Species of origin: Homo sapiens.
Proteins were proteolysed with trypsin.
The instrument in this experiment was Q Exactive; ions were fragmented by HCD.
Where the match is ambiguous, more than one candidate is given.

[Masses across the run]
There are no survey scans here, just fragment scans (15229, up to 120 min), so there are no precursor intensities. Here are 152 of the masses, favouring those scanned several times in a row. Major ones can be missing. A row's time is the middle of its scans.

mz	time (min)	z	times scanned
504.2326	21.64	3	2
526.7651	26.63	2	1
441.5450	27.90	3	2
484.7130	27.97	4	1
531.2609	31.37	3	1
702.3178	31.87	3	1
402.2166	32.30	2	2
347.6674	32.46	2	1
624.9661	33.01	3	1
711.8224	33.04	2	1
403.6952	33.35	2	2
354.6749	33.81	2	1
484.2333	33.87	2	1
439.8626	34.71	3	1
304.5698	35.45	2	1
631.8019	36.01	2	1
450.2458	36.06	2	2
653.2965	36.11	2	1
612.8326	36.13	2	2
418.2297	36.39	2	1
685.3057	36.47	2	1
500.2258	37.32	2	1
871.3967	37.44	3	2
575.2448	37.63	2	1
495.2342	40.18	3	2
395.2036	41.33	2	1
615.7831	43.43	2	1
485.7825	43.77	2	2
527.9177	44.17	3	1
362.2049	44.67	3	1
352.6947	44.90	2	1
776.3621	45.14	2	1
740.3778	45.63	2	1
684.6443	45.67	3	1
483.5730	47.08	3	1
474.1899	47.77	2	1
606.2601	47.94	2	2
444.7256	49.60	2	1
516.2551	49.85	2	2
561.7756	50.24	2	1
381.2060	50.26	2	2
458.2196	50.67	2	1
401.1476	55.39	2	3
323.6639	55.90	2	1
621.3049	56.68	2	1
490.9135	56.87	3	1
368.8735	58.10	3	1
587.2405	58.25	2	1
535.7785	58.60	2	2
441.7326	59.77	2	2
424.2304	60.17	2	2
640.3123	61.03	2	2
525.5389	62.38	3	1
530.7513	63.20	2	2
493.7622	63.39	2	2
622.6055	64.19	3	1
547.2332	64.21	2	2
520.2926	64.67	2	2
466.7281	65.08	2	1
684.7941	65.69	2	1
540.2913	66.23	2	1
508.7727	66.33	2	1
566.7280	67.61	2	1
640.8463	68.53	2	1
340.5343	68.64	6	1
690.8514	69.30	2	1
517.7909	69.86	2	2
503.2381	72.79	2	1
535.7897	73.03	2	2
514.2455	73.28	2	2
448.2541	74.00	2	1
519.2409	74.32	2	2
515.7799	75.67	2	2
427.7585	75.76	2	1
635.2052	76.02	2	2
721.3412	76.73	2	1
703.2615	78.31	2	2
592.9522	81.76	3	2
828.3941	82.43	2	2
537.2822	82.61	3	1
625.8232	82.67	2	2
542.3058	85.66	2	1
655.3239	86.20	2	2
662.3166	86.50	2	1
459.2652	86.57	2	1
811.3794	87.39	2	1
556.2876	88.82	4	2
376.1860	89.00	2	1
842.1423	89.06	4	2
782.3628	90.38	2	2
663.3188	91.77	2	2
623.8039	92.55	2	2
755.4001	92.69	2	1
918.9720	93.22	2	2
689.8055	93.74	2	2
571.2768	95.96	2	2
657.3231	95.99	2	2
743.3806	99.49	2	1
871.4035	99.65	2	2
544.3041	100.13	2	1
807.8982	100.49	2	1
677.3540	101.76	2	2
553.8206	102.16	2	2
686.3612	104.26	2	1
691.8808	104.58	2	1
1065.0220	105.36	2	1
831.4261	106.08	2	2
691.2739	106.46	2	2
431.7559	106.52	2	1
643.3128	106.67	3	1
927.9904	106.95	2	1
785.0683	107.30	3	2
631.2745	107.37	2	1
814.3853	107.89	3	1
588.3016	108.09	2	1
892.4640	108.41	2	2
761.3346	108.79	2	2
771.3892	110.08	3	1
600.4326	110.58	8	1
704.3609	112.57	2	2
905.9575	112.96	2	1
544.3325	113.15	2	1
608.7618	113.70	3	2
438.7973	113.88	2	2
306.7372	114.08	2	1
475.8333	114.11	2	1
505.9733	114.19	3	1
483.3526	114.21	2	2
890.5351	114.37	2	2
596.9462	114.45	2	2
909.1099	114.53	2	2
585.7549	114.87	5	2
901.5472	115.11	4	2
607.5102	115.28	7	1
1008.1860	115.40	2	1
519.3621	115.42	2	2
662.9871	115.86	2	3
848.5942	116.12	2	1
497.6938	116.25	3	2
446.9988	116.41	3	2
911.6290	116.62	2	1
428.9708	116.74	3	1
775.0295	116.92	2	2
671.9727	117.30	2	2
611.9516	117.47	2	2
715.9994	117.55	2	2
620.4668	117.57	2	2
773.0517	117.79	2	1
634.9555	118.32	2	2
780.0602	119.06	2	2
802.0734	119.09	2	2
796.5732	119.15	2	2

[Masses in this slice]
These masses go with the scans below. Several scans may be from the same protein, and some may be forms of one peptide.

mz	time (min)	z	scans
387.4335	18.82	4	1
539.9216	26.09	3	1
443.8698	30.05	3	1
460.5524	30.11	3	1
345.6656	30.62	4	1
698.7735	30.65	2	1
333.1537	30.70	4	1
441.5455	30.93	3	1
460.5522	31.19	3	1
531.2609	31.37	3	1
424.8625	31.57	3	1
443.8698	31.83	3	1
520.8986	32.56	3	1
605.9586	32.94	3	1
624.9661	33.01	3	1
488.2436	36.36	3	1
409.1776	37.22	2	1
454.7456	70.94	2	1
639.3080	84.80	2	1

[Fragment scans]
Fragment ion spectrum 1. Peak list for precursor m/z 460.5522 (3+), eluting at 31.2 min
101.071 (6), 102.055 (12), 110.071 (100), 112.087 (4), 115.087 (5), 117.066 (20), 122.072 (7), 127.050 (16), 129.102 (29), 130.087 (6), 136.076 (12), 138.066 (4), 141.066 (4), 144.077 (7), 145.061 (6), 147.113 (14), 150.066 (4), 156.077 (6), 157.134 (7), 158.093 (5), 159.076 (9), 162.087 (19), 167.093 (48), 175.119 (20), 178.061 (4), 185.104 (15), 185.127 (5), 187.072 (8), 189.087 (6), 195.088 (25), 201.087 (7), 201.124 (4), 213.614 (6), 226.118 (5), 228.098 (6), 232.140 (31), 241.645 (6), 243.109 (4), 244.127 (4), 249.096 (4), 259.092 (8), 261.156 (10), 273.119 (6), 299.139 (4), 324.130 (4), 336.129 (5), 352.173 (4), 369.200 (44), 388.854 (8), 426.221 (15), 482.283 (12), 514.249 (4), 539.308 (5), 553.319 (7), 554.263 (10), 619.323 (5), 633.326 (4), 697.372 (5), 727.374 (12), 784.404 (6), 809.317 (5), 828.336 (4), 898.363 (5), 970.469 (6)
Annotation:
* 175.119 = y1 +R
* 232.140 = y2 +G
* 369.200 = y3 +H
* 185.104 = y3++
* 482.283 = y4 +I
* 241.645 = y4++
* 553.319 = y5 +A
* 697.372 = y7 +GS
* 784.404 = y8 +S
* 970.469 = y10 +GE
* 554.263 = y11++ +H
* 145.061 = b1 +(cam)-S
* 273.119 = b2 +Q
* 898.363 = b9
* 158.093 = y1-NH3
* 352.173 = y3-NH3
* 809.317 = b8-H2O
* 117.066 = a1
* 141.066 = internal-SA-H2O
* 157.134 = internal-AI-CO
* 159.076 = internal-SA
* 167.093 = internal-HG-CO
* 185.127 = internal-AI
* 187.072 = internal-GE
* 195.088 = internal-HG
* 324.130 = internal-HGE
* 101.071 = imm Q
* 102.055 = imm E
* 110.071 = imm H
* 112.087 = imm R-NH3
Putative peptide: (cam)-SQHGESGSAIHGR
Assignment confidence: 85%
Protein: Filaggrin-2 (FLG2, Q5D862)

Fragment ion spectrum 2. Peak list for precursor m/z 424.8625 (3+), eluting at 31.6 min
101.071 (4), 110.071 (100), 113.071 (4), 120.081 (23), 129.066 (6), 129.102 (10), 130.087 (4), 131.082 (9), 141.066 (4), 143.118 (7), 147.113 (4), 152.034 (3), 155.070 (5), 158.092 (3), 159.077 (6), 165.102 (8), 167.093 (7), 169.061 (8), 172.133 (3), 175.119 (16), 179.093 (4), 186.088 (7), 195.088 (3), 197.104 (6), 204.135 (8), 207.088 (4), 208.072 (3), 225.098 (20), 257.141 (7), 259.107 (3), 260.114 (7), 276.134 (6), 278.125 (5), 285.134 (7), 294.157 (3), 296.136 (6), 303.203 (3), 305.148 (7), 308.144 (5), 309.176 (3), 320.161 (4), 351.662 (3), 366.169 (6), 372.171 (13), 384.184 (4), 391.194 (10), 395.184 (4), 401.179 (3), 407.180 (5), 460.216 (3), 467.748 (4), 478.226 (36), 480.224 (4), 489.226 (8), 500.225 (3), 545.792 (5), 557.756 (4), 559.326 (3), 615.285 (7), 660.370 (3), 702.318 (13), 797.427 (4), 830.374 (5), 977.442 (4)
Annotation:
* 175.119 = y1 +R
* 391.194 = y3 +SE
* 478.226 = y4 +S
* 615.285 = y5 +H
* 308.144 = y5++
* 702.318 = y6 +S
* 351.662 = y6++
* 830.374 = y7 +Q
* 977.442 = y8 +F
* 489.226 = y8++
* 557.756 = y9++ +H
* 372.171 = y9+++
* 159.077 = b2 +AS
* 296.136 = b3 +H
* 158.092 = y1-NH3
* 460.216 = y4-H2O
* 407.180 = y7-NH3++
* 480.224 = y8-H2O++
* 141.066 = b2-H2O
* 278.125 = b3-H2O
* 131.082 = a2
* 197.104 = internal-SH-CO
* 207.088 = internal-SH-H2O
* 225.098 = internal-SH
* 257.141 = internal-HF-CO
* 276.134 = internal-FQ
* 285.134 = internal-HF
* 500.225 = internal-SHFQ
* 101.071 = imm Q
* 110.071 = imm H
* 120.081 = imm F
Putative peptide: ASHFQSHSSER
Assignment confidence: 99%
Protein: Filaggrin-2 (FLG2, Q5D862)

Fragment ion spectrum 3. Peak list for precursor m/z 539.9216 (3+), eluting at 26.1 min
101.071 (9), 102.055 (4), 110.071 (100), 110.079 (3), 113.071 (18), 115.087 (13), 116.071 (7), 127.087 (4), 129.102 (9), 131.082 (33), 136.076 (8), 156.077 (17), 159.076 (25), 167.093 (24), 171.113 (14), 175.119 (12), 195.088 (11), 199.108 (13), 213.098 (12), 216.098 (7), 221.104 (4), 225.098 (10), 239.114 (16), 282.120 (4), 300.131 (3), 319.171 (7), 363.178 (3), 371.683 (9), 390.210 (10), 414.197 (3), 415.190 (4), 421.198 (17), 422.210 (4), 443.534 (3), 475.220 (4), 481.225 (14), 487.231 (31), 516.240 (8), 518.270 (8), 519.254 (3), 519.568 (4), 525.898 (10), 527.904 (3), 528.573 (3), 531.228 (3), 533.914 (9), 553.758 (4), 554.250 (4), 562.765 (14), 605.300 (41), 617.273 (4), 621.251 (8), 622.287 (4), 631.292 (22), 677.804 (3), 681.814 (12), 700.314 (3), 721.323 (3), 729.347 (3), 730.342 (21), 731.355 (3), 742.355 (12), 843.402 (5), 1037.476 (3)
Annotation:
* 175.119 = y1 +R
* 319.171 = y3 +GS
* 390.210 = y4 +A
* 518.270 = y5 +Q
* 605.300 = y6 +S
* 742.355 = y7 +H
* 371.683 = y7++
* 843.402 = y8 +T
* 422.210 = y8++
* 1037.476 = y10 +GH
* 519.254 = y10++
* 562.765 = y11++ +S
* 631.292 = y12++ +H
* 681.814 = y13++ +T
* 730.342 = y14++ +P
* 487.231 = y14+++
* 516.240 = y15+++ +S
* 159.076 = b2 +AS
* 553.758 = y11-H2O++
* 554.250 = y11-NH3++
* 622.287 = y12-H2O++
* 131.082 = a2
* 533.914 = prec-H2O+++
* 167.093 = internal-GH-CO
* 171.113 = internal-PT-CO
* 195.088 = internal-GH
* 199.108 = internal-PT
* 216.098 = internal-SQ
* 221.104 = internal-TH-H2O
* 225.098 = internal-HS
* 239.114 = internal-TH
* 282.120 = internal-HSG
* 101.071 = imm Q
* 110.071 = imm H
Putative peptide: ASPTHSGHTHSQAGSR
Assignment confidence: 99%
Protein: Filaggrin-2 (FLG2, Q5D862)

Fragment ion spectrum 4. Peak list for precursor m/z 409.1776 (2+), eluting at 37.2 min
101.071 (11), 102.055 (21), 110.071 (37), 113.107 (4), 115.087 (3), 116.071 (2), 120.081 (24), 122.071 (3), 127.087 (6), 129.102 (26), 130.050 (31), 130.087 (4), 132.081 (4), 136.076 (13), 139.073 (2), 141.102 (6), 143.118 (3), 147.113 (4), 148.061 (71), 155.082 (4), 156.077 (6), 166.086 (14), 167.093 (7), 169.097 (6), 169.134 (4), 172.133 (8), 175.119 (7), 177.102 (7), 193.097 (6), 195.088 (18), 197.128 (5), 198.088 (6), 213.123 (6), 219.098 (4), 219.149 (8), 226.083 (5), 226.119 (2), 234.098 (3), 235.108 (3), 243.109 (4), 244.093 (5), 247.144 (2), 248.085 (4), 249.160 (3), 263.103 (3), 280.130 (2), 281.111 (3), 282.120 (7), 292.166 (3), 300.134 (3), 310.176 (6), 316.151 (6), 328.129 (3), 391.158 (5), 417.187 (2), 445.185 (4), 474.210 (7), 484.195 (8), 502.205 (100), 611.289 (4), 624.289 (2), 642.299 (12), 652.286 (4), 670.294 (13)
Annotation:
* 148.061 = y1 +E
* 219.098 = y2 +A
* 316.151 = y3 +P
* 195.088 = b2 +HG
* 282.120 = b3 +S
* 445.185 = b4 +Y
* 502.205 = b5 +G
* 300.134 = b6++ +P
* 670.294 = b7 +A
* 130.050 = y1-H2O
* 484.195 = b5-H2O
* 652.286 = b7-H2O
* 167.093 = a2
* 417.187 = a4
* 474.210 = a5
* 642.299 = a7
* 127.087 = internal-GP-CO
* 141.102 = internal-PA-CO
* 155.082 = internal-GP
* 169.097 = internal-PA
* 226.119 = internal-GPA
* 102.055 = imm E
* 110.071 = imm H
* 136.076 = imm Y
Putative peptide: HGSYGPAE
Assignment confidence: 99%
Protein: Filaggrin-2 (FLG2, Q5D862)

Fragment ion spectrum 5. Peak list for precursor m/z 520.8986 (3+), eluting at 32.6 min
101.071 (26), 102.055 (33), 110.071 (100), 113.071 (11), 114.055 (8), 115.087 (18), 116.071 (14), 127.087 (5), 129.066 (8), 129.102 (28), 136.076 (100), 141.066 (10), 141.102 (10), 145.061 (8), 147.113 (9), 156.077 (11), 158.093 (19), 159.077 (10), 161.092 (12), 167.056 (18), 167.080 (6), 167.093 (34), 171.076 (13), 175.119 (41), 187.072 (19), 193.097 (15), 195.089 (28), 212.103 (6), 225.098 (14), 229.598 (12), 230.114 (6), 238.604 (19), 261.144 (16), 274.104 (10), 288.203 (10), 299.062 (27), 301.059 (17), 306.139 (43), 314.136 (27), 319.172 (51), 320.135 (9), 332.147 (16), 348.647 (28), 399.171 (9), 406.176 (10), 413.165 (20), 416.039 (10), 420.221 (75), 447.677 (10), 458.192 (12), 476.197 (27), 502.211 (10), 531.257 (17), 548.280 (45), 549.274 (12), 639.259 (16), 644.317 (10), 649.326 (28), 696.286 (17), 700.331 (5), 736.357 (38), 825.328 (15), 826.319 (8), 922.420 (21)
Annotation:
* 175.119 = y1 +R
* 319.172 = y3 +GS
* 420.221 = y4 +T
* 548.280 = y5 +Q
* 649.326 = y6 +T
* 736.357 = y7 +S
* 922.420 = y9 +GQ(deam)
* 195.089 = b2 +HG
* 332.147 = b3 +H
* 476.197 = b5 +SG
* 238.604 = b5++
* 639.259 = b6 +Y
* 320.135 = b6++
* 696.286 = b7 +G
* 348.647 = b7++
* 825.328 = b8 +Q(deam)
* 413.165 = b8++
* 158.093 = y1-NH3
* 531.257 = y5-NH3
* 314.136 = b3-H2O
* 458.192 = b5-H2O
* 229.598 = b5-H2O++
* 447.677 = b9-H2O++
* 167.093 = a2
* 141.066 = internal-TG-H2O
* 145.061 = internal-SG
* 159.077 = internal-TG
* 187.072 = internal-GQ(deam)
* 212.103 = internal-TQ-H2O
* 225.098 = internal-HS
* 230.114 = internal-TQ
* 274.104 = internal-GQ(deam)S
* 101.071 = imm Q
* 110.071 = imm H
* 136.076 = imm Y
Putative peptide: HGHSGYGQ(deam)STQTGSR
Assignment confidence: 99%
Protein: Filaggrin-2 (FLG2, Q5D862)

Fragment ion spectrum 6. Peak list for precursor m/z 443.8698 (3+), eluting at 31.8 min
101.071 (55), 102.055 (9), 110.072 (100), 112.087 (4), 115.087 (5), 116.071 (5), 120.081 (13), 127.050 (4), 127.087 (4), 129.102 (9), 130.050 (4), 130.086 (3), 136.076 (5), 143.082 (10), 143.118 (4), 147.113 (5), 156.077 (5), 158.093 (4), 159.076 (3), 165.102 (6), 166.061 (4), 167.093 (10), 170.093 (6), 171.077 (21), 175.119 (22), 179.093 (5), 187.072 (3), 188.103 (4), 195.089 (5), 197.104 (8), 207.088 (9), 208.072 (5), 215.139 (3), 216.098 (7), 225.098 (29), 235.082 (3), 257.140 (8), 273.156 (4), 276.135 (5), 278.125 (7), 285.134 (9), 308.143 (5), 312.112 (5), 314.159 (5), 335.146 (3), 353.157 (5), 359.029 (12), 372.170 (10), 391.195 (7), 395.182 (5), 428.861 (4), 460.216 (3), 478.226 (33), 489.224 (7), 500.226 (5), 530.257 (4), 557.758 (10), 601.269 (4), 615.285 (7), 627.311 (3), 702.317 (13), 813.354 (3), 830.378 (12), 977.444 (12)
Compared with scan 2, this peptide measures about 57.02 Da heavier. The peaks in common include scan 2's y5, y5++, y6, y7, y8, y8++, y9++ and y9+++. Shifted by that mass: that scan's b2 to 216.098, b3 to 353.157.
Annotation:
* 175.119 = y1 +R
* 391.195 = y3 +SE
* 478.226 = y4 +S
* 615.285 = y5 +H
* 308.143 = y5++
* 702.317 = y6 +S
* 830.378 = y7 +Q
* 977.444 = y8 +F
* 489.224 = y8++
* 557.758 = y9++ +H
* 372.170 = y9+++
* 601.269 = y10++ +S
* 216.098 = b2 +(cam)-AS
* 353.157 = b3 +H
* 500.226 = b4 +F
* 158.093 = y1-NH3
* 460.216 = y4-H2O
* 813.354 = y7-NH3
* 335.146 = b3-H2O
* 101.071 = a1
* 188.103 = a2
* 197.104 = internal-SH-CO
* 207.088 = internal-SH-H2O
* 225.098 = internal-SH
* 257.140 = internal-HF-CO
* 276.135 = internal-FQ
* 285.134 = internal-HF
* 102.055 = imm E
* 110.072 = imm H
* 112.087 = imm R-NH3
* 120.081 = imm F
Putative peptide: (cam)-ASHFQSHSSER
Assignment confidence: 85%
Protein: Filaggrin-2 (FLG2, Q5D862)

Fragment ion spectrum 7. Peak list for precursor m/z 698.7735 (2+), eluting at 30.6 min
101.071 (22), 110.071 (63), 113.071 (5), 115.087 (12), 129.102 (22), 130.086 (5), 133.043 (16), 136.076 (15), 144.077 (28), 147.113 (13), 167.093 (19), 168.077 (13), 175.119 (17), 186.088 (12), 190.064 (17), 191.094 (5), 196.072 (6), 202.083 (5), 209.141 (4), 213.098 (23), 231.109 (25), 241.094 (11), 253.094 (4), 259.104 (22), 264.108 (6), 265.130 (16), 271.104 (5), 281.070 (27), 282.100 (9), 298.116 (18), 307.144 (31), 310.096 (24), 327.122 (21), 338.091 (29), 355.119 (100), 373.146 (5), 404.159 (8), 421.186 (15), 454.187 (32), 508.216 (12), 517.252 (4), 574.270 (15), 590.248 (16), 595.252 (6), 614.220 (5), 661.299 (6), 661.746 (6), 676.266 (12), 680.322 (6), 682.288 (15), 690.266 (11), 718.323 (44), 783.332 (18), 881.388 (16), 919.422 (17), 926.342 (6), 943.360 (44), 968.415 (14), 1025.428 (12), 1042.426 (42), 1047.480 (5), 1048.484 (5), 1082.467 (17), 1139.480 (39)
Annotation:
* 147.113 = y1 +K
* 307.144 = y2 +C(cam)
* 421.186 = y3 +N
* 508.216 = y4 +S
* 595.252 = y5 +S
* 682.288 = y6 +S
* 783.332 = y7 +T
* 943.360 = y8 +C(cam)
* 1042.426 = y9 +V
* 590.248 = y10++ +H
* 355.119 = b2 +(cam)-C(cam)H
* 454.187 = b3 +V
* 614.220 = b4 +C(cam)
* 129.102 = y1-H2O
* 130.086 = y1-NH3
* 404.159 = y3-NH3
* 926.342 = y8-NH3
* 190.064 = a1
* 327.122 = a2
* 690.266 = prec-NH3++
* 202.083 = internal-SN
* 110.071 = imm H
* 133.043 = imm C(cam)
Putative peptide: (cam)-C(cam)HVC(cam)TSSSNC(cam)K
Assignment confidence: 85%
Protein: Lymphocyte antigen 6D (LY6D, Q14210)

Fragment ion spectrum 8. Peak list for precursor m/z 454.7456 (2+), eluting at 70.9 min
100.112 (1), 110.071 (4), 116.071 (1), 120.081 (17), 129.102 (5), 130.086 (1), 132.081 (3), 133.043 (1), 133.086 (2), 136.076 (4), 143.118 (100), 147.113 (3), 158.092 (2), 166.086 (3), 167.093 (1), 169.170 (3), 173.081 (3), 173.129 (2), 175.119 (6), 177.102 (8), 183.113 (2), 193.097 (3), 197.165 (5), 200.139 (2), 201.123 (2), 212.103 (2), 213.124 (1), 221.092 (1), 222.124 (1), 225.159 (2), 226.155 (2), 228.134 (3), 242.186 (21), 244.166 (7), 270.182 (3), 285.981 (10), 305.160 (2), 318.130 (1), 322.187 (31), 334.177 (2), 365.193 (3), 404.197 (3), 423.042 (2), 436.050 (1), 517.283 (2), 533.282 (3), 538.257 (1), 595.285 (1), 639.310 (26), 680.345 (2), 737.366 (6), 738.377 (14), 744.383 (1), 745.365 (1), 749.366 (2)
Annotation:
* 175.119 = y1 +R
* 322.187 = y2 +F
* 538.257 = y4 +TD
* 639.310 = y5 +T
* 738.377 = y6 +V
* 270.182 = b2 +(cam)-IV
* 158.092 = y1-NH3
* 305.160 = y2-NH3
* 143.118 = a1
* 242.186 = a2
* 173.129 = internal-VT-CO
* 183.113 = internal-VT-H2O
* 201.123 = internal-VT
* 318.130 = internal-TTD
* 120.081 = imm F
Putative peptide: (cam)-IVTTDFR
Assignment confidence: 90%
Protein: Lysosomal Pro-X carboxypeptidase (PRCP, P42785)

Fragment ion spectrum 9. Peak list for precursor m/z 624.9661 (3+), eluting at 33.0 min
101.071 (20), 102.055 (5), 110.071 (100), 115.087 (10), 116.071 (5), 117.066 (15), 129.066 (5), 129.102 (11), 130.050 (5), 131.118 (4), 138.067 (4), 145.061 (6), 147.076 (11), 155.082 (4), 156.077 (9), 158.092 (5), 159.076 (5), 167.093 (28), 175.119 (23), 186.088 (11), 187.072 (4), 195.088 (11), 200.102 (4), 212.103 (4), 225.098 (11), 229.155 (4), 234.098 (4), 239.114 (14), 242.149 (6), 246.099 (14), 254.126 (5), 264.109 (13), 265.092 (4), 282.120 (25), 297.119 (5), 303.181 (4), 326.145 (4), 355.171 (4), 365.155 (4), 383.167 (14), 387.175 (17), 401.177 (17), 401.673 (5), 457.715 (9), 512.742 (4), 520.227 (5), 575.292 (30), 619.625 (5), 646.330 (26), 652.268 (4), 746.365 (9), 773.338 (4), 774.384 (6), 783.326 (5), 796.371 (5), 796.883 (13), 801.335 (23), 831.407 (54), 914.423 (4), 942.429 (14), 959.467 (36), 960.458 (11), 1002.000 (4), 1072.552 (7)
Annotation:
* 175.119 = y1 +R
* 303.181 = y2 +Q
* 575.292 = y5 +GSQ
* 646.330 = y6 +A
* 774.384 = y7 +Q
* 831.407 = y8 +G
* 959.467 = y9 +Q
* 1072.552 = y10 +I
* 145.061 = b2 +GS
* 282.120 = b3 +H
* 383.167 = b4 +T
* 520.227 = b5 +H
* 801.335 = b8 +SGH
* 401.177 = b8++
* 914.423 = b9 +I
* 457.715 = b9++
* 158.092 = y1-NH3
* 942.429 = y9-NH3
* 264.109 = b3-H2O
* 365.155 = b4-H2O
* 783.326 = b8-H2O
* 512.742 = b10-H2O++
* 117.066 = a2
* 254.126 = a3
* 355.171 = a4
* 129.066 = internal-AG
* 167.093 = internal-GH-CO
* 186.088 = internal-QG
* 195.088 = internal-GH
* 200.102 = internal-QA
* 225.098 = internal-SH
* 239.114 = internal-HT
* 242.149 = internal-IQ
* 326.145 = internal-SHT
* 101.071 = imm Q
* 110.071 = imm H
Putative peptide: GSHTHSGHIQGQAGSQQR
Assignment confidence: 99%
Protein: Filaggrin-2 (FLG2, Q5D862)

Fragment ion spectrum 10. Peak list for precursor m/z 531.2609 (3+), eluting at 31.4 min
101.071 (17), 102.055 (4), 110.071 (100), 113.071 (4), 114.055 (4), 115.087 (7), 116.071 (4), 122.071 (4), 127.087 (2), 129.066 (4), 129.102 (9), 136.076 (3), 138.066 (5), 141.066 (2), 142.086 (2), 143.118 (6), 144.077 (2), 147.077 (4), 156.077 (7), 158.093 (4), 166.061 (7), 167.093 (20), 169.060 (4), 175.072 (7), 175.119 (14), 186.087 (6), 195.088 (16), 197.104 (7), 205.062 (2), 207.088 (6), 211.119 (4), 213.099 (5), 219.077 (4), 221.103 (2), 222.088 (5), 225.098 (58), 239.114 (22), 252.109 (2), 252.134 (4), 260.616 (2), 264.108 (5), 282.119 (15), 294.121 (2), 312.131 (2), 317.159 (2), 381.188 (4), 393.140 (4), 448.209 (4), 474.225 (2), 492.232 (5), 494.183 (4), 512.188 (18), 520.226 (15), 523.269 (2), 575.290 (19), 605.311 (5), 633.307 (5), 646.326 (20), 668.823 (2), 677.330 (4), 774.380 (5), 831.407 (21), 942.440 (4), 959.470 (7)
Compared with scan 9, this peptide measures about 281.12 Da lighter. Recurring here: scan 9's y1, y5, y6, y7, y8 and y9. Shifted by that mass, divided by the ion's charge: that scan's b5 to 239.114 (b2 here), b8 to 520.226 (b5 here), b8++ to 260.616 (b5++ here), b9 to 633.307 (b6 here), b9++ to 317.159 (b6++ here).
Annotation:
* 175.119 = y1 +R
* 575.290 = y5
* 646.326 = y6 +A
* 774.380 = y7 +Q
* 831.407 = y8 +G
* 959.470 = y9 +Q
* 605.311 = y11++ +HI
* 677.330 = y13++ +SG
* 239.114 = b2 +TH
* 520.226 = b5 +SGH
* 260.616 = b5++
* 633.307 = b6 +I
* 317.159 = b6++
* 381.188 = b7++ +Q
* 158.093 = y1-NH3
* 942.440 = y9-NH3
* 668.823 = y13-NH3++
* 221.103 = b2-H2O
* 211.119 = a2
* 492.232 = a5
* 129.066 = internal-AG
* 167.093 = internal-GH-CO
* 186.087 = internal-QG
* 195.088 = internal-GH
* 197.104 = internal-HS-CO
* 207.088 = internal-HS-H2O
* 225.098 = internal-HS
* 264.108 = internal-HSG-H2O
* 282.119 = internal-HSG
* 101.071 = imm Q
* 110.071 = imm H
Putative peptide: THSGHIQGQAGSQQR
Assignment confidence: 99%
Protein: Filaggrin-2 (FLG2, Q5D862)

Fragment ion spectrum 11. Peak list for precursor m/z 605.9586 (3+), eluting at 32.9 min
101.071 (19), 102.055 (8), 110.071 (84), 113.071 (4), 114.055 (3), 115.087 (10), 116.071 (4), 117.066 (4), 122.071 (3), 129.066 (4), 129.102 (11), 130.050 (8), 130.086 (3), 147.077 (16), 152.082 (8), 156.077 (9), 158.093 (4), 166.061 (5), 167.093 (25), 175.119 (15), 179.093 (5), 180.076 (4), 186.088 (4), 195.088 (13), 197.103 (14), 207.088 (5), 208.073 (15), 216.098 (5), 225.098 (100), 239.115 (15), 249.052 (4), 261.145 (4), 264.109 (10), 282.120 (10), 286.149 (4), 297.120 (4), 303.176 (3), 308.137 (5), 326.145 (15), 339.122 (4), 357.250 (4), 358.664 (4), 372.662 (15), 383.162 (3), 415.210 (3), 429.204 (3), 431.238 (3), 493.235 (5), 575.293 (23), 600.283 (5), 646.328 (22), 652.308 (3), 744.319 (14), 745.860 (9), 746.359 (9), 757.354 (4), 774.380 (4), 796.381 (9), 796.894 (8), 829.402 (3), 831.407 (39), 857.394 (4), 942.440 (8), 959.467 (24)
Compared with scan 9, this peptide measures about 57.02 Da lighter. Shared peaks include that scan's y1, y2, y5, y6, y7, y8 and y9. Shifted by that mass, divided by the ion's charge: scan 9's b3 to 225.098 (b2 here), b4 to 326.145 (b3 here), b8 to 744.319 (b7 here), b8++ to 372.662 (b7++ here), b9 to 857.394 (b8 here).
Annotation:
* 175.119 = y1 +R
* 303.176 = y2 +Q
* 431.238 = y3 +Q
* 575.293 = y5 +GS
* 646.328 = y6 +A
* 774.380 = y7 +Q
* 831.407 = y8 +G
* 959.467 = y9 +Q
* 745.860 = y14++
* 796.381 = y15++ +T
* 225.098 = b2 +SH
* 326.145 = b3 +T
* 744.319 = b7
* 372.662 = b7++
* 857.394 = b8 +I
* 429.204 = b8++
* 493.235 = b9++ +Q
* 757.354 = b15++
* 158.093 = y1-NH3
* 286.149 = y2-NH3
* 942.440 = y9-NH3
* 207.088 = b2-H2O
* 308.137 = b3-H2O
* 197.103 = a2
* 829.402 = a8
* 600.283 = prec-NH3+++
* 129.066 = internal-AG
* 167.093 = internal-GH-CO
* 186.088 = internal-QG
* 195.088 = internal-GH
* 216.098 = internal-SQ
* 239.115 = internal-HT
* 264.109 = internal-HSG-H2O
* 282.120 = internal-HSG
* 101.071 = imm Q
* 110.071 = imm H
* 746.359 = y14++ M+1
Putative peptide: SHTHSGHIQGQAGSQQR
Assignment confidence: 99%
Protein: Filaggrin-2 (FLG2, Q5D862)

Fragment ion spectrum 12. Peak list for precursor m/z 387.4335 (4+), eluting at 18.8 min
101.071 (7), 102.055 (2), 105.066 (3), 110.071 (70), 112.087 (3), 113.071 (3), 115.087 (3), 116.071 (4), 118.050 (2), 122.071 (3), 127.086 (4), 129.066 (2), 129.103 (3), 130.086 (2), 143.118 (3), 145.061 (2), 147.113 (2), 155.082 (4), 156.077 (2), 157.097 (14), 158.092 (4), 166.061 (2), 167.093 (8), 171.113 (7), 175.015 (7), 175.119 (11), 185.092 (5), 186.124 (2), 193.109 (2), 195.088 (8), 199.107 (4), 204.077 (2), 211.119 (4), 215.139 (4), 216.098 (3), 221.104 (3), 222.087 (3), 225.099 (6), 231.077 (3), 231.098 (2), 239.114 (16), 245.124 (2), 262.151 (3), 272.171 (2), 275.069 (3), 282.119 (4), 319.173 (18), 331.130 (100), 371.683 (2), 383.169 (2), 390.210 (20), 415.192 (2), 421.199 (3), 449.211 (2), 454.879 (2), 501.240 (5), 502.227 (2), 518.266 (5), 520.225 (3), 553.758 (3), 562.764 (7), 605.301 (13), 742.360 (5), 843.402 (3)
Relative to scan 3, the neutral mass is about 71.04 Da lighter. Recurring here: scan 3's y3, y4, y5, y6, y7, y7++, y8 and y11++.
Annotation:
* 175.119 = y1 +R
* 262.151 = y2 +S
* 319.173 = y3 +G
* 390.210 = y4 +A
* 518.266 = y5 +Q
* 605.301 = y6 +S
* 742.360 = y7 +H
* 371.683 = y7++
* 843.402 = y8 +T
* 562.764 = y11++ +SGH
* 421.199 = y12+++ +H
* 454.879 = y13+++ +T
* 185.092 = b2 +SP
* 158.092 = y1-NH3
* 245.124 = y2-NH3
* 501.240 = y5-NH3
* 553.758 = y11-H2O++
* 157.097 = a2
* 129.066 = internal-AG
* 145.061 = internal-SG
* 167.093 = internal-GH-CO
* 171.113 = internal-PT-CO
* 195.088 = internal-GH
* 199.107 = internal-PT
* 211.119 = internal-TH-CO
* 216.098 = internal-SQ
* 221.104 = internal-TH-H2O
* 225.099 = internal-HS
* 239.114 = internal-TH
* 282.119 = internal-HSG
* 383.169 = internal-THSG
* 101.071 = imm Q
* 110.071 = imm H
* 112.087 = imm R-NH3
Putative peptide: SPTHSGHTHSQAGSR
Assignment confidence: 99%
Protein: Filaggrin-2 (FLG2, Q5D862)

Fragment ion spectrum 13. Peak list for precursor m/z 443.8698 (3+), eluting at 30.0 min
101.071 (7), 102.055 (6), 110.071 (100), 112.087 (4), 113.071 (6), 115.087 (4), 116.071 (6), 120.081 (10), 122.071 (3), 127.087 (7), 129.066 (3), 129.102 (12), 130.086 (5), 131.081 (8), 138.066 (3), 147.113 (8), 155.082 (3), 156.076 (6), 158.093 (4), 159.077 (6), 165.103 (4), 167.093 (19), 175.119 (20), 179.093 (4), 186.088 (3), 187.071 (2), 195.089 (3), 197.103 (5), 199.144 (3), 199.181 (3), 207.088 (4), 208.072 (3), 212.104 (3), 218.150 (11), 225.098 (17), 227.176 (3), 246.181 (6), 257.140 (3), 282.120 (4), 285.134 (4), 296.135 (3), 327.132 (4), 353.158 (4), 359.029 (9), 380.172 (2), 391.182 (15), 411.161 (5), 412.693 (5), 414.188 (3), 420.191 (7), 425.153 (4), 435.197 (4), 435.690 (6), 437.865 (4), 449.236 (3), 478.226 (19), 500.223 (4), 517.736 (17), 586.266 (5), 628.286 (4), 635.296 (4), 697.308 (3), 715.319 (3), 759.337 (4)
Annotation:
* 175.119 = y1 +R
* 478.226 = y4 +SSE
* 759.337 = y6 +SH(cam)
* 380.172 = y6++
* 517.736 = y8++ +FQ
* 586.266 = y9++ +H
* 391.182 = y9+++
* 420.191 = y10+++ +S
* 159.077 = b2 +AS
* 296.135 = b3 +H
* 158.093 = y1-NH3
* 435.197 = y7-H2O++
* 435.690 = y7-NH3++
* 131.081 = a2
* 437.865 = prec-H2O+++
* 197.103 = internal-SH-CO
* 207.088 = internal-SH-H2O
* 225.098 = internal-SH
* 257.140 = internal-HF-CO
* 282.120 = internal-SH(cam)
* 285.134 = internal-HF
* 500.223 = internal-SHFQ
* 101.071 = imm Q
* 102.055 = imm E
* 110.071 = imm H
* 112.087 = imm R-NH3
* 120.081 = imm F
Putative peptide: ASHFQSH(cam)SSER
Assignment confidence: 40%
Runners-up: ASH(cam)FQSHSSER [10%]
The site of the modification is ambiguous.
Protein: Filaggrin-2 (FLG2, Q5D862), if the peptide is right

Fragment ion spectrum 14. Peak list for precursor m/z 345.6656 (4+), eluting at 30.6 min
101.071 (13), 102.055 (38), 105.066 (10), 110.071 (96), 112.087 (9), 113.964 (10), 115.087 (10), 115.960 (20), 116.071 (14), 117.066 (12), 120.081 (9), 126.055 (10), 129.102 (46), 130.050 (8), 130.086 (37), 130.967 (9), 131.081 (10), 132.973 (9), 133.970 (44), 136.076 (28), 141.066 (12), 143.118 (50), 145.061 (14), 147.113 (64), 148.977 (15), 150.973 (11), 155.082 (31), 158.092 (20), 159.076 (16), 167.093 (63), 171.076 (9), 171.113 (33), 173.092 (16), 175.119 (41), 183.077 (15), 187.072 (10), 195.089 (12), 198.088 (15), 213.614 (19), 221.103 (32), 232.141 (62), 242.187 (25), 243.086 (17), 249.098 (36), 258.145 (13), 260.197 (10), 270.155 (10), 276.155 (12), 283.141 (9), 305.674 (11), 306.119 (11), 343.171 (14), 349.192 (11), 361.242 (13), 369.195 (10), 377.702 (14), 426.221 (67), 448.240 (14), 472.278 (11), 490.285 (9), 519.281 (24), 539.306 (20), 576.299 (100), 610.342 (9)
Annotation:
* 175.119 = y1 +R
* 232.141 = y2 +G
* 426.221 = y3 +H(cam)
* 213.614 = y3++
* 539.306 = y4 +I
* 270.155 = y4++
* 610.342 = y5 +A
* 305.674 = y5++
* 349.192 = y6++ +S
* 377.702 = y7++ +G
* 343.171 = y10+++ +GES
* 158.092 = y1-NH3
* 198.088 = b2-H2O
* 101.071 = imm Q
* 102.055 = imm E
* 110.071 = imm H
* 112.087 = imm R-NH3
Putative peptide: SQHGESGSAIH(cam)GR
Assignment confidence: 90%
Protein: Filaggrin-2 (FLG2, Q5D862)

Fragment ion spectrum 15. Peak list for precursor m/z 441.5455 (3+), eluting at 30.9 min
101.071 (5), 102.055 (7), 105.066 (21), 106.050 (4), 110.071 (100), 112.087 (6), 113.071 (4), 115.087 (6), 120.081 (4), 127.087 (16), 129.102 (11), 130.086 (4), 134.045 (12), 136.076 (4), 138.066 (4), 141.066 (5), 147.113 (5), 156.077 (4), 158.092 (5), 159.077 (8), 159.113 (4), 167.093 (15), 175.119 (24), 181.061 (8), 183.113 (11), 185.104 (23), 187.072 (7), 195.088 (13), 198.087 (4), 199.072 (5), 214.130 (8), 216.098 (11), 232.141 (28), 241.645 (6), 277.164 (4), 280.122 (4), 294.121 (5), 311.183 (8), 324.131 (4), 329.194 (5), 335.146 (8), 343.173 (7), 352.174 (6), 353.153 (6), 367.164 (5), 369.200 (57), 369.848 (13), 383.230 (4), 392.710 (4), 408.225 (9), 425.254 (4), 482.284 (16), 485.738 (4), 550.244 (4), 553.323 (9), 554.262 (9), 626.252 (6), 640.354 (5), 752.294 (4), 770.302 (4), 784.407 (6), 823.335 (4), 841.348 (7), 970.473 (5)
Compared with scan 14, the neutral mass is about 57.02 Da lighter. The peaks in common include scan 14's y1 and y2. Moved by the same mass, divided by the ion's charge: that scan's y3 to 369.200, y3++ to 185.104, y4 to 482.284, y4++ to 241.645, y5 to 553.323.
Annotation:
* 175.119 = y1 +R
* 232.141 = y2 +G
* 369.200 = y3 +H
* 185.104 = y3++
* 482.284 = y4 +I
* 241.645 = y4++
* 553.323 = y5 +A
* 277.164 = y5++
* 640.354 = y6 +S
* 784.407 = y8 +SG
* 392.710 = y8++
* 970.473 = y10 +GE
* 485.738 = y10++
* 554.262 = y11++ +H
* 369.848 = y11+++
* 216.098 = b2 +SQ
* 353.153 = b3 +H
* 626.252 = b6 +GES
* 770.302 = b8 +GS
* 841.348 = b9 +A
* 158.092 = y1-NH3
* 214.130 = y2-H2O
* 352.174 = y3-NH3
* 198.087 = b2-H2O
* 199.072 = b2-NH3
* 335.146 = b3-H2O
* 752.294 = b8-H2O
* 823.335 = b9-H2O
* 141.066 = internal-SA-H2O
* 159.077 = internal-SA
* 167.093 = internal-HG-CO
* 187.072 = internal-GE
* 195.088 = internal-HG
* 324.131 = internal-HGE
* 101.071 = imm Q
* 102.055 = imm E
* 110.071 = imm H
* 112.087 = imm R-NH3
Putative peptide: SQHGESGSAIHGR
Assignment confidence: 99%
Protein: Filaggrin-2 (FLG2, Q5D862)

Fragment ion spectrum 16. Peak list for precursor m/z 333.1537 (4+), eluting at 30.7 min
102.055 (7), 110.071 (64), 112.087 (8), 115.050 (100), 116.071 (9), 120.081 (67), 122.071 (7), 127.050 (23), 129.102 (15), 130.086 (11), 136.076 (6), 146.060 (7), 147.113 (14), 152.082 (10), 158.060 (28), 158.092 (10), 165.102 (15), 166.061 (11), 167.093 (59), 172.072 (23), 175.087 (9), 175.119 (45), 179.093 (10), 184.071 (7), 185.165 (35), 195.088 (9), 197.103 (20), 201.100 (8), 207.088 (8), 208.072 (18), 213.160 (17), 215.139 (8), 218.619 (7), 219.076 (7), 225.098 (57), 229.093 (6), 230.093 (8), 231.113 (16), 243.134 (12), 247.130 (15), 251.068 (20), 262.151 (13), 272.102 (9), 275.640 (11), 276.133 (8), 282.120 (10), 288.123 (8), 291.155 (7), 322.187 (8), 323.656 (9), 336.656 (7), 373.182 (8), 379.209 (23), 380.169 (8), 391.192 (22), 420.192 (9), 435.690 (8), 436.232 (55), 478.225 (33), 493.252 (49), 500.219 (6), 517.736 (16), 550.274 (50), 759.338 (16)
The same neutral mass as scan 6, at another charge. A modification may sit on another residue here, which would move the fragments between the two sites. The peaks in common include that scan's y1, y3 and y4.
Annotation:
* 175.119 = y1 +R
* 391.192 = y3 +SE
* 478.225 = y4 +S
* 336.656 = y5++ +H(cam)
* 759.338 = y6 +S
* 380.169 = y6++
* 517.736 = y8++ +FQ
* 420.192 = y10+++ +SH
* 158.092 = y1-NH3
* 373.182 = y3-H2O
* 435.690 = y7-NH3++
* 102.055 = imm E
* 110.071 = imm H
* 112.087 = imm R-NH3
* 120.081 = imm F
Putative peptide: ASHFQSH(cam)SSER
Assignment confidence: 90%
Protein: Filaggrin-2 (FLG2, Q5D862)

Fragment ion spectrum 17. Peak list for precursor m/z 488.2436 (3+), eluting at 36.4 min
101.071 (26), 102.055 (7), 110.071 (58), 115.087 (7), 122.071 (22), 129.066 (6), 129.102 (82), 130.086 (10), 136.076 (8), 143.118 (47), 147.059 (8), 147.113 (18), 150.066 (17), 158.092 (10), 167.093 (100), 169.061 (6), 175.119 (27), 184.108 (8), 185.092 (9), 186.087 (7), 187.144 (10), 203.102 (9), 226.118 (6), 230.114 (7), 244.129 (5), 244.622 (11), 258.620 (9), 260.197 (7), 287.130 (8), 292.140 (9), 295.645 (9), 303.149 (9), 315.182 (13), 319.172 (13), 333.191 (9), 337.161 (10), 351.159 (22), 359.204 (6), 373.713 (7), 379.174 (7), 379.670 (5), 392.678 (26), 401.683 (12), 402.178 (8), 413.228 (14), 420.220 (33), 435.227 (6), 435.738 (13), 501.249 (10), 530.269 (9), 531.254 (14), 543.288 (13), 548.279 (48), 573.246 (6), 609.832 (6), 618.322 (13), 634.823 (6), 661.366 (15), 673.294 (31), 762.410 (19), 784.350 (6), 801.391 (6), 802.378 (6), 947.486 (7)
Annotation:
* 175.119 = y1 +R
* 319.172 = y3 +GS
* 420.220 = y4 +T
* 548.279 = y5 +Q
* 661.366 = y6 +I
* 762.410 = y7 +T
* 947.486 = y9 +GQ
* 634.823 = y12++ +PSH
* 292.140 = b3 +GHP
* 379.174 = b4 +S
* 258.620 = b5++ +H
* 287.130 = b6++ +G
* 351.159 = b7++ +Q
* 401.683 = b8++ +T
* 158.092 = y1-NH3
* 530.269 = y5-H2O
* 531.254 = y5-NH3
* 784.350 = b8-H2O
* 392.678 = b8-H2O++
* 167.093 = a2
* 185.092 = internal-PS
* 186.087 = internal-GQ
* 230.114 = internal-QT
* 101.071 = imm Q
* 110.071 = imm H
Putative peptide: GHPSHGQTIQTGSR
Assignment confidence: 99%
Protein: Filaggrin-2 (FLG2, Q5D862)

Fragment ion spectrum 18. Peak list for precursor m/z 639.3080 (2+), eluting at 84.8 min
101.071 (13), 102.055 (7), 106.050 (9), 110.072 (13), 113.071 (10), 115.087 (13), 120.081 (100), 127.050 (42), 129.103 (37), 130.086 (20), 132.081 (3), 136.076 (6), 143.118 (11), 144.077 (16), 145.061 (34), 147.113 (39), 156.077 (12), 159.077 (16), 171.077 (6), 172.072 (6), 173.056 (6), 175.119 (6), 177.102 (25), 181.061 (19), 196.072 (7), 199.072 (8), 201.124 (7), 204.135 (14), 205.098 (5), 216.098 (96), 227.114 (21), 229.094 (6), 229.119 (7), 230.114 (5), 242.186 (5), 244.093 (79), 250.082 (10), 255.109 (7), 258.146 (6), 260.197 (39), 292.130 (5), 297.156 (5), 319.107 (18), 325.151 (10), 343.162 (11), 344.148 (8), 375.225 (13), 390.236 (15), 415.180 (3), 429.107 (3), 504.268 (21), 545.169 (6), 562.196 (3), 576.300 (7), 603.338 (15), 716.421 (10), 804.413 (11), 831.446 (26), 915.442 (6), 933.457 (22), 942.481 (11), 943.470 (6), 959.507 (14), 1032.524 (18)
Annotation:
* 147.113 = y1 +K
* 260.197 = y2 +L
* 375.225 = y3 +D
* 504.268 = y4 +E
* 603.338 = y5 +V
* 716.421 = y6 +L
* 831.446 = y7 +D
* 959.507 = y8 +Q
* 172.072 = b1 +(cam)-N
* 319.107 = b2 +M(ox)
* 562.196 = b4 +QD
* 129.103 = y1-H2O
* 130.086 = y1-NH3
* 242.186 = y2-H2O
* 942.481 = y8-NH3
* 255.109 = b2-CH4SO
* 545.169 = b4-NH3
* 144.077 = a1
* 344.148 = internal-VED
* 101.071 = imm Q
* 102.055 = imm E
Putative peptide: (cam)-NM(ox)QDLVEDLK
Assignment confidence: 90%
Protein: Keratin, type II cytoskeletal 6C (KRT6C, P48668) (or a close relative)

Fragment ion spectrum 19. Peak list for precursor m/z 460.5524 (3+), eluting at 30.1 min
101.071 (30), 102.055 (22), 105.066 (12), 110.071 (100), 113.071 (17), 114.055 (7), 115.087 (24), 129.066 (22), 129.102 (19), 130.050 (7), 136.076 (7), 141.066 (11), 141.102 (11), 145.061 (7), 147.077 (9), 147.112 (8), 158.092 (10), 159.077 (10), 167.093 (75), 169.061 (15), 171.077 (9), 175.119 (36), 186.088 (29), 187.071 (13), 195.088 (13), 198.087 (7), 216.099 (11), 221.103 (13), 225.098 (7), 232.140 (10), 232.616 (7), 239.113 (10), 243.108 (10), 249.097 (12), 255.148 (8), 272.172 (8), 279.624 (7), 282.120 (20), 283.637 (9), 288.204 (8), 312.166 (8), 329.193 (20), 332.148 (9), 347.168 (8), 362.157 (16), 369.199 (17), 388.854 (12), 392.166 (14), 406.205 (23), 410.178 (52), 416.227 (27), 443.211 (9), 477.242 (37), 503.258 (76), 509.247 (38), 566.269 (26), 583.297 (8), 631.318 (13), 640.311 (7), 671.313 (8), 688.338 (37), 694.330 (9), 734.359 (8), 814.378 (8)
Annotation:
* 175.119 = y1 +R
* 232.140 = y2 +G
* 369.199 = y3 +H
* 388.854 = y11+++
* 216.099 = b2 +SQ
* 410.178 = b3 +H(cam)
* 158.092 = y1-NH3
* 312.166 = y6-NH3++
* 198.087 = b2-H2O
* 392.166 = b3-H2O
* 225.098 = b4-H2O++
* 101.071 = imm Q
* 102.055 = imm E
* 110.071 = imm H
Putative peptide: SQH(cam)GESGSAIHGR
Assignment confidence: 35%
Protein: Filaggrin-2 (FLG2, Q5D862), if the peptide is right

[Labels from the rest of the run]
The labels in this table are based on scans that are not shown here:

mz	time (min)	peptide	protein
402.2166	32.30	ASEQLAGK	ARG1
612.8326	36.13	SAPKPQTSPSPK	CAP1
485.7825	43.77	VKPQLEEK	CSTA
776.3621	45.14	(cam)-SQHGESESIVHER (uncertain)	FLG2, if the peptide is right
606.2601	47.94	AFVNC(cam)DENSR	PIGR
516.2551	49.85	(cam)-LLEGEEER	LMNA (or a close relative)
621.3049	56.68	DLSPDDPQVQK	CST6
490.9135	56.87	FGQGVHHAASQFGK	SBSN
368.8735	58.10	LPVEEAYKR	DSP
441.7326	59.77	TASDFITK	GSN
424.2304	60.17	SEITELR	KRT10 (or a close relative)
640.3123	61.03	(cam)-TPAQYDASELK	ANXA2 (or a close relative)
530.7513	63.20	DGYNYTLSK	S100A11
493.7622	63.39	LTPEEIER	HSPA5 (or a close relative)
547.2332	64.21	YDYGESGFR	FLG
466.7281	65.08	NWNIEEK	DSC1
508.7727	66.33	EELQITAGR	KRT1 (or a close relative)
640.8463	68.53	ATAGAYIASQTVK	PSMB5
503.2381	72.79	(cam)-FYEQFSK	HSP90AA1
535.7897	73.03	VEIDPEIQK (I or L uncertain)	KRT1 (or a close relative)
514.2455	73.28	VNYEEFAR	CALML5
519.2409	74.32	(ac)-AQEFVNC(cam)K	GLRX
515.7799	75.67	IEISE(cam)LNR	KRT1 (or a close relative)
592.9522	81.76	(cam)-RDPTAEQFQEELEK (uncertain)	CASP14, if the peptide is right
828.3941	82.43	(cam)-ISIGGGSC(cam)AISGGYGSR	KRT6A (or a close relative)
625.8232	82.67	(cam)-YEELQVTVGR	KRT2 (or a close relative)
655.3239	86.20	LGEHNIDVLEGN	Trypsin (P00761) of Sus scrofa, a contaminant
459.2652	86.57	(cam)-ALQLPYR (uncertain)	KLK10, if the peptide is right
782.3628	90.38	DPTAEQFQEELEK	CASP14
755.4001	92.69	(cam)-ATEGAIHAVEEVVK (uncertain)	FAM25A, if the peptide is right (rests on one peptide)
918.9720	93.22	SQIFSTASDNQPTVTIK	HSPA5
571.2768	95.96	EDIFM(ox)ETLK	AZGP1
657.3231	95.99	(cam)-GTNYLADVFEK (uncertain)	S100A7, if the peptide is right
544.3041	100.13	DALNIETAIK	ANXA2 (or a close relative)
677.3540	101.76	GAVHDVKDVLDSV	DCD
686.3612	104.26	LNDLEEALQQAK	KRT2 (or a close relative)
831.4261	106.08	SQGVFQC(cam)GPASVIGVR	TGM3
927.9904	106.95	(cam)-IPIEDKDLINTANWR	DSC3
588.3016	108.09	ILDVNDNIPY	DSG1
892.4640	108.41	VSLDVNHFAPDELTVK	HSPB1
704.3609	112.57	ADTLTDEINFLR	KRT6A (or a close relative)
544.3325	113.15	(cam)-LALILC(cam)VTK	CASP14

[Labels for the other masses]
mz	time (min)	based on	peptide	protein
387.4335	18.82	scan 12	SPTHSGHTHSQAGSR	FLG2
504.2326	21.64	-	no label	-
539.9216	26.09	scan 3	ASPTHSGHTHSQAGSR	FLG2
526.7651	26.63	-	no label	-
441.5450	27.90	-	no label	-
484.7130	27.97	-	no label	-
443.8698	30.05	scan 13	ASHFQSH(cam)SSER (only a guess)	FLG2, if the peptide is right
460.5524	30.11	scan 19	SQH(cam)GESGSAIHGR (only a guess)	FLG2, if the peptide is right
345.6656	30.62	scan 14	SQHGESGSAIH(cam)GR	FLG2
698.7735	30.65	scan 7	(cam)-C(cam)HVC(cam)TSSSNC(cam)K	LY6D
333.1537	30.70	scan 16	ASHFQSH(cam)SSER	FLG2
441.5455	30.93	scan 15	SQHGESGSAIHGR	FLG2
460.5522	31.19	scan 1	(cam)-SQHGESGSAIHGR	FLG2
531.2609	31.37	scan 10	THSGHIQGQAGSQQR	FLG2
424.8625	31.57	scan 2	ASHFQSHSSER	FLG2
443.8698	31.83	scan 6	(cam)-ASHFQSHSSER	FLG2
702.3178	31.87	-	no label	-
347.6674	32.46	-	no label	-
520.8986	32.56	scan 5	HGHSGYGQ(deam)STQTGSR	FLG2
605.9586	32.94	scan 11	SHTHSGHIQGQAGSQQR	FLG2
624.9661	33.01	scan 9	GSHTHSGHIQGQAGSQQR	FLG2
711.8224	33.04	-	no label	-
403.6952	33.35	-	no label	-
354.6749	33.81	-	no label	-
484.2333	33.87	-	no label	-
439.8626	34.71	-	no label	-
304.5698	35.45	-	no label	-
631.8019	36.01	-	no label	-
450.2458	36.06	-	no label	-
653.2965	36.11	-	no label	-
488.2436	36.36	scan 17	GHPSHGQTIQTGSR	FLG2
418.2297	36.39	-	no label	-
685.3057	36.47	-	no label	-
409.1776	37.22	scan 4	HGSYGPAE	FLG2
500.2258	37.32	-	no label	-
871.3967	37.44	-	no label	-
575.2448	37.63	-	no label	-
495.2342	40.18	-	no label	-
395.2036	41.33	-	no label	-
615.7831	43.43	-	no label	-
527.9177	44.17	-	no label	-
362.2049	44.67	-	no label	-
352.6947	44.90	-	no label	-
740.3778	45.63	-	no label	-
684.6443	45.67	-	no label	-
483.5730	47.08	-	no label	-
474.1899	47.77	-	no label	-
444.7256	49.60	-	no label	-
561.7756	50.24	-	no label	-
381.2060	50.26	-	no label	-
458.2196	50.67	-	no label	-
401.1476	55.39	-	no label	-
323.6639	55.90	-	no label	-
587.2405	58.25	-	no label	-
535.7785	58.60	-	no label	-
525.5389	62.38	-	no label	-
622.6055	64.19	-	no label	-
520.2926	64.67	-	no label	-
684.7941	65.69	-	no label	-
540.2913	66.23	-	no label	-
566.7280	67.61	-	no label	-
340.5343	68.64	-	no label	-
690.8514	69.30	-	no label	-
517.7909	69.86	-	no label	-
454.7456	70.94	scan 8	(cam)-IVTTDFR	PRCP
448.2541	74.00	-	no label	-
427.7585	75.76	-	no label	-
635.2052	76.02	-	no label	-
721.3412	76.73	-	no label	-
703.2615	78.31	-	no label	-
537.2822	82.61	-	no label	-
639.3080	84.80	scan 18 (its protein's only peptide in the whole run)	(cam)-NM(ox)QDLVEDLK	KRT6C (or a close relative) (rests on one peptide)
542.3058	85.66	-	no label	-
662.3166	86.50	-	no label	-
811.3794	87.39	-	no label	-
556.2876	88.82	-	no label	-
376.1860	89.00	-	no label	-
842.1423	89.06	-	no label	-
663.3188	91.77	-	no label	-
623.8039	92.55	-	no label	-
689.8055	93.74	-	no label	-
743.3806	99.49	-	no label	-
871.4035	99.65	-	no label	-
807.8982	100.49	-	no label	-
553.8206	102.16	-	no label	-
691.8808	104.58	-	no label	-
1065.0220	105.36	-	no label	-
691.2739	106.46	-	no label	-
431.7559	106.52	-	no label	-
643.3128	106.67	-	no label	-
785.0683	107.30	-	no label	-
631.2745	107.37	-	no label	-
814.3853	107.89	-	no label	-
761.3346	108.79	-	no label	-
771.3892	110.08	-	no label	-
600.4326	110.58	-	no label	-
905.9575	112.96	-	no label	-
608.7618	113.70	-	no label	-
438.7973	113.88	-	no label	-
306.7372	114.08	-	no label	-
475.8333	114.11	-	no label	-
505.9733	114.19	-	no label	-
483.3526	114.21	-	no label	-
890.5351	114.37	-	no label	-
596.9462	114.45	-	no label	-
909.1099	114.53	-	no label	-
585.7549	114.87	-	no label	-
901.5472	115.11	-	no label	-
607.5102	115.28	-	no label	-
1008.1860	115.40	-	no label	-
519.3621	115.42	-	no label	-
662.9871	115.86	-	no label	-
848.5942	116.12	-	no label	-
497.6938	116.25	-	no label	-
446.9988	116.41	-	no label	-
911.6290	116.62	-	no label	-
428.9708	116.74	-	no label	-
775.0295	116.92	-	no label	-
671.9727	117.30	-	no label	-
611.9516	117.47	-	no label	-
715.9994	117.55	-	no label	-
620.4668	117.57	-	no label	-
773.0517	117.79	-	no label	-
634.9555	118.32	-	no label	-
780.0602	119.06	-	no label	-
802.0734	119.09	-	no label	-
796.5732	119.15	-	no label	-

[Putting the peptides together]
- Scans 1, 2, 3, 4, 5, 6, 9, 10, 11, 12, 14, 15, 16 and 17: 10 peptides of Filaggrin-2 (FLG2, Q5D862). These scans cover residues 1933-1946, 2131-2143, 2192-2207, 2267-2284, 2307-2321, 2325-2335 and 2346-2353 of its 2391 residues. Scans 13 and 19 may belong here too.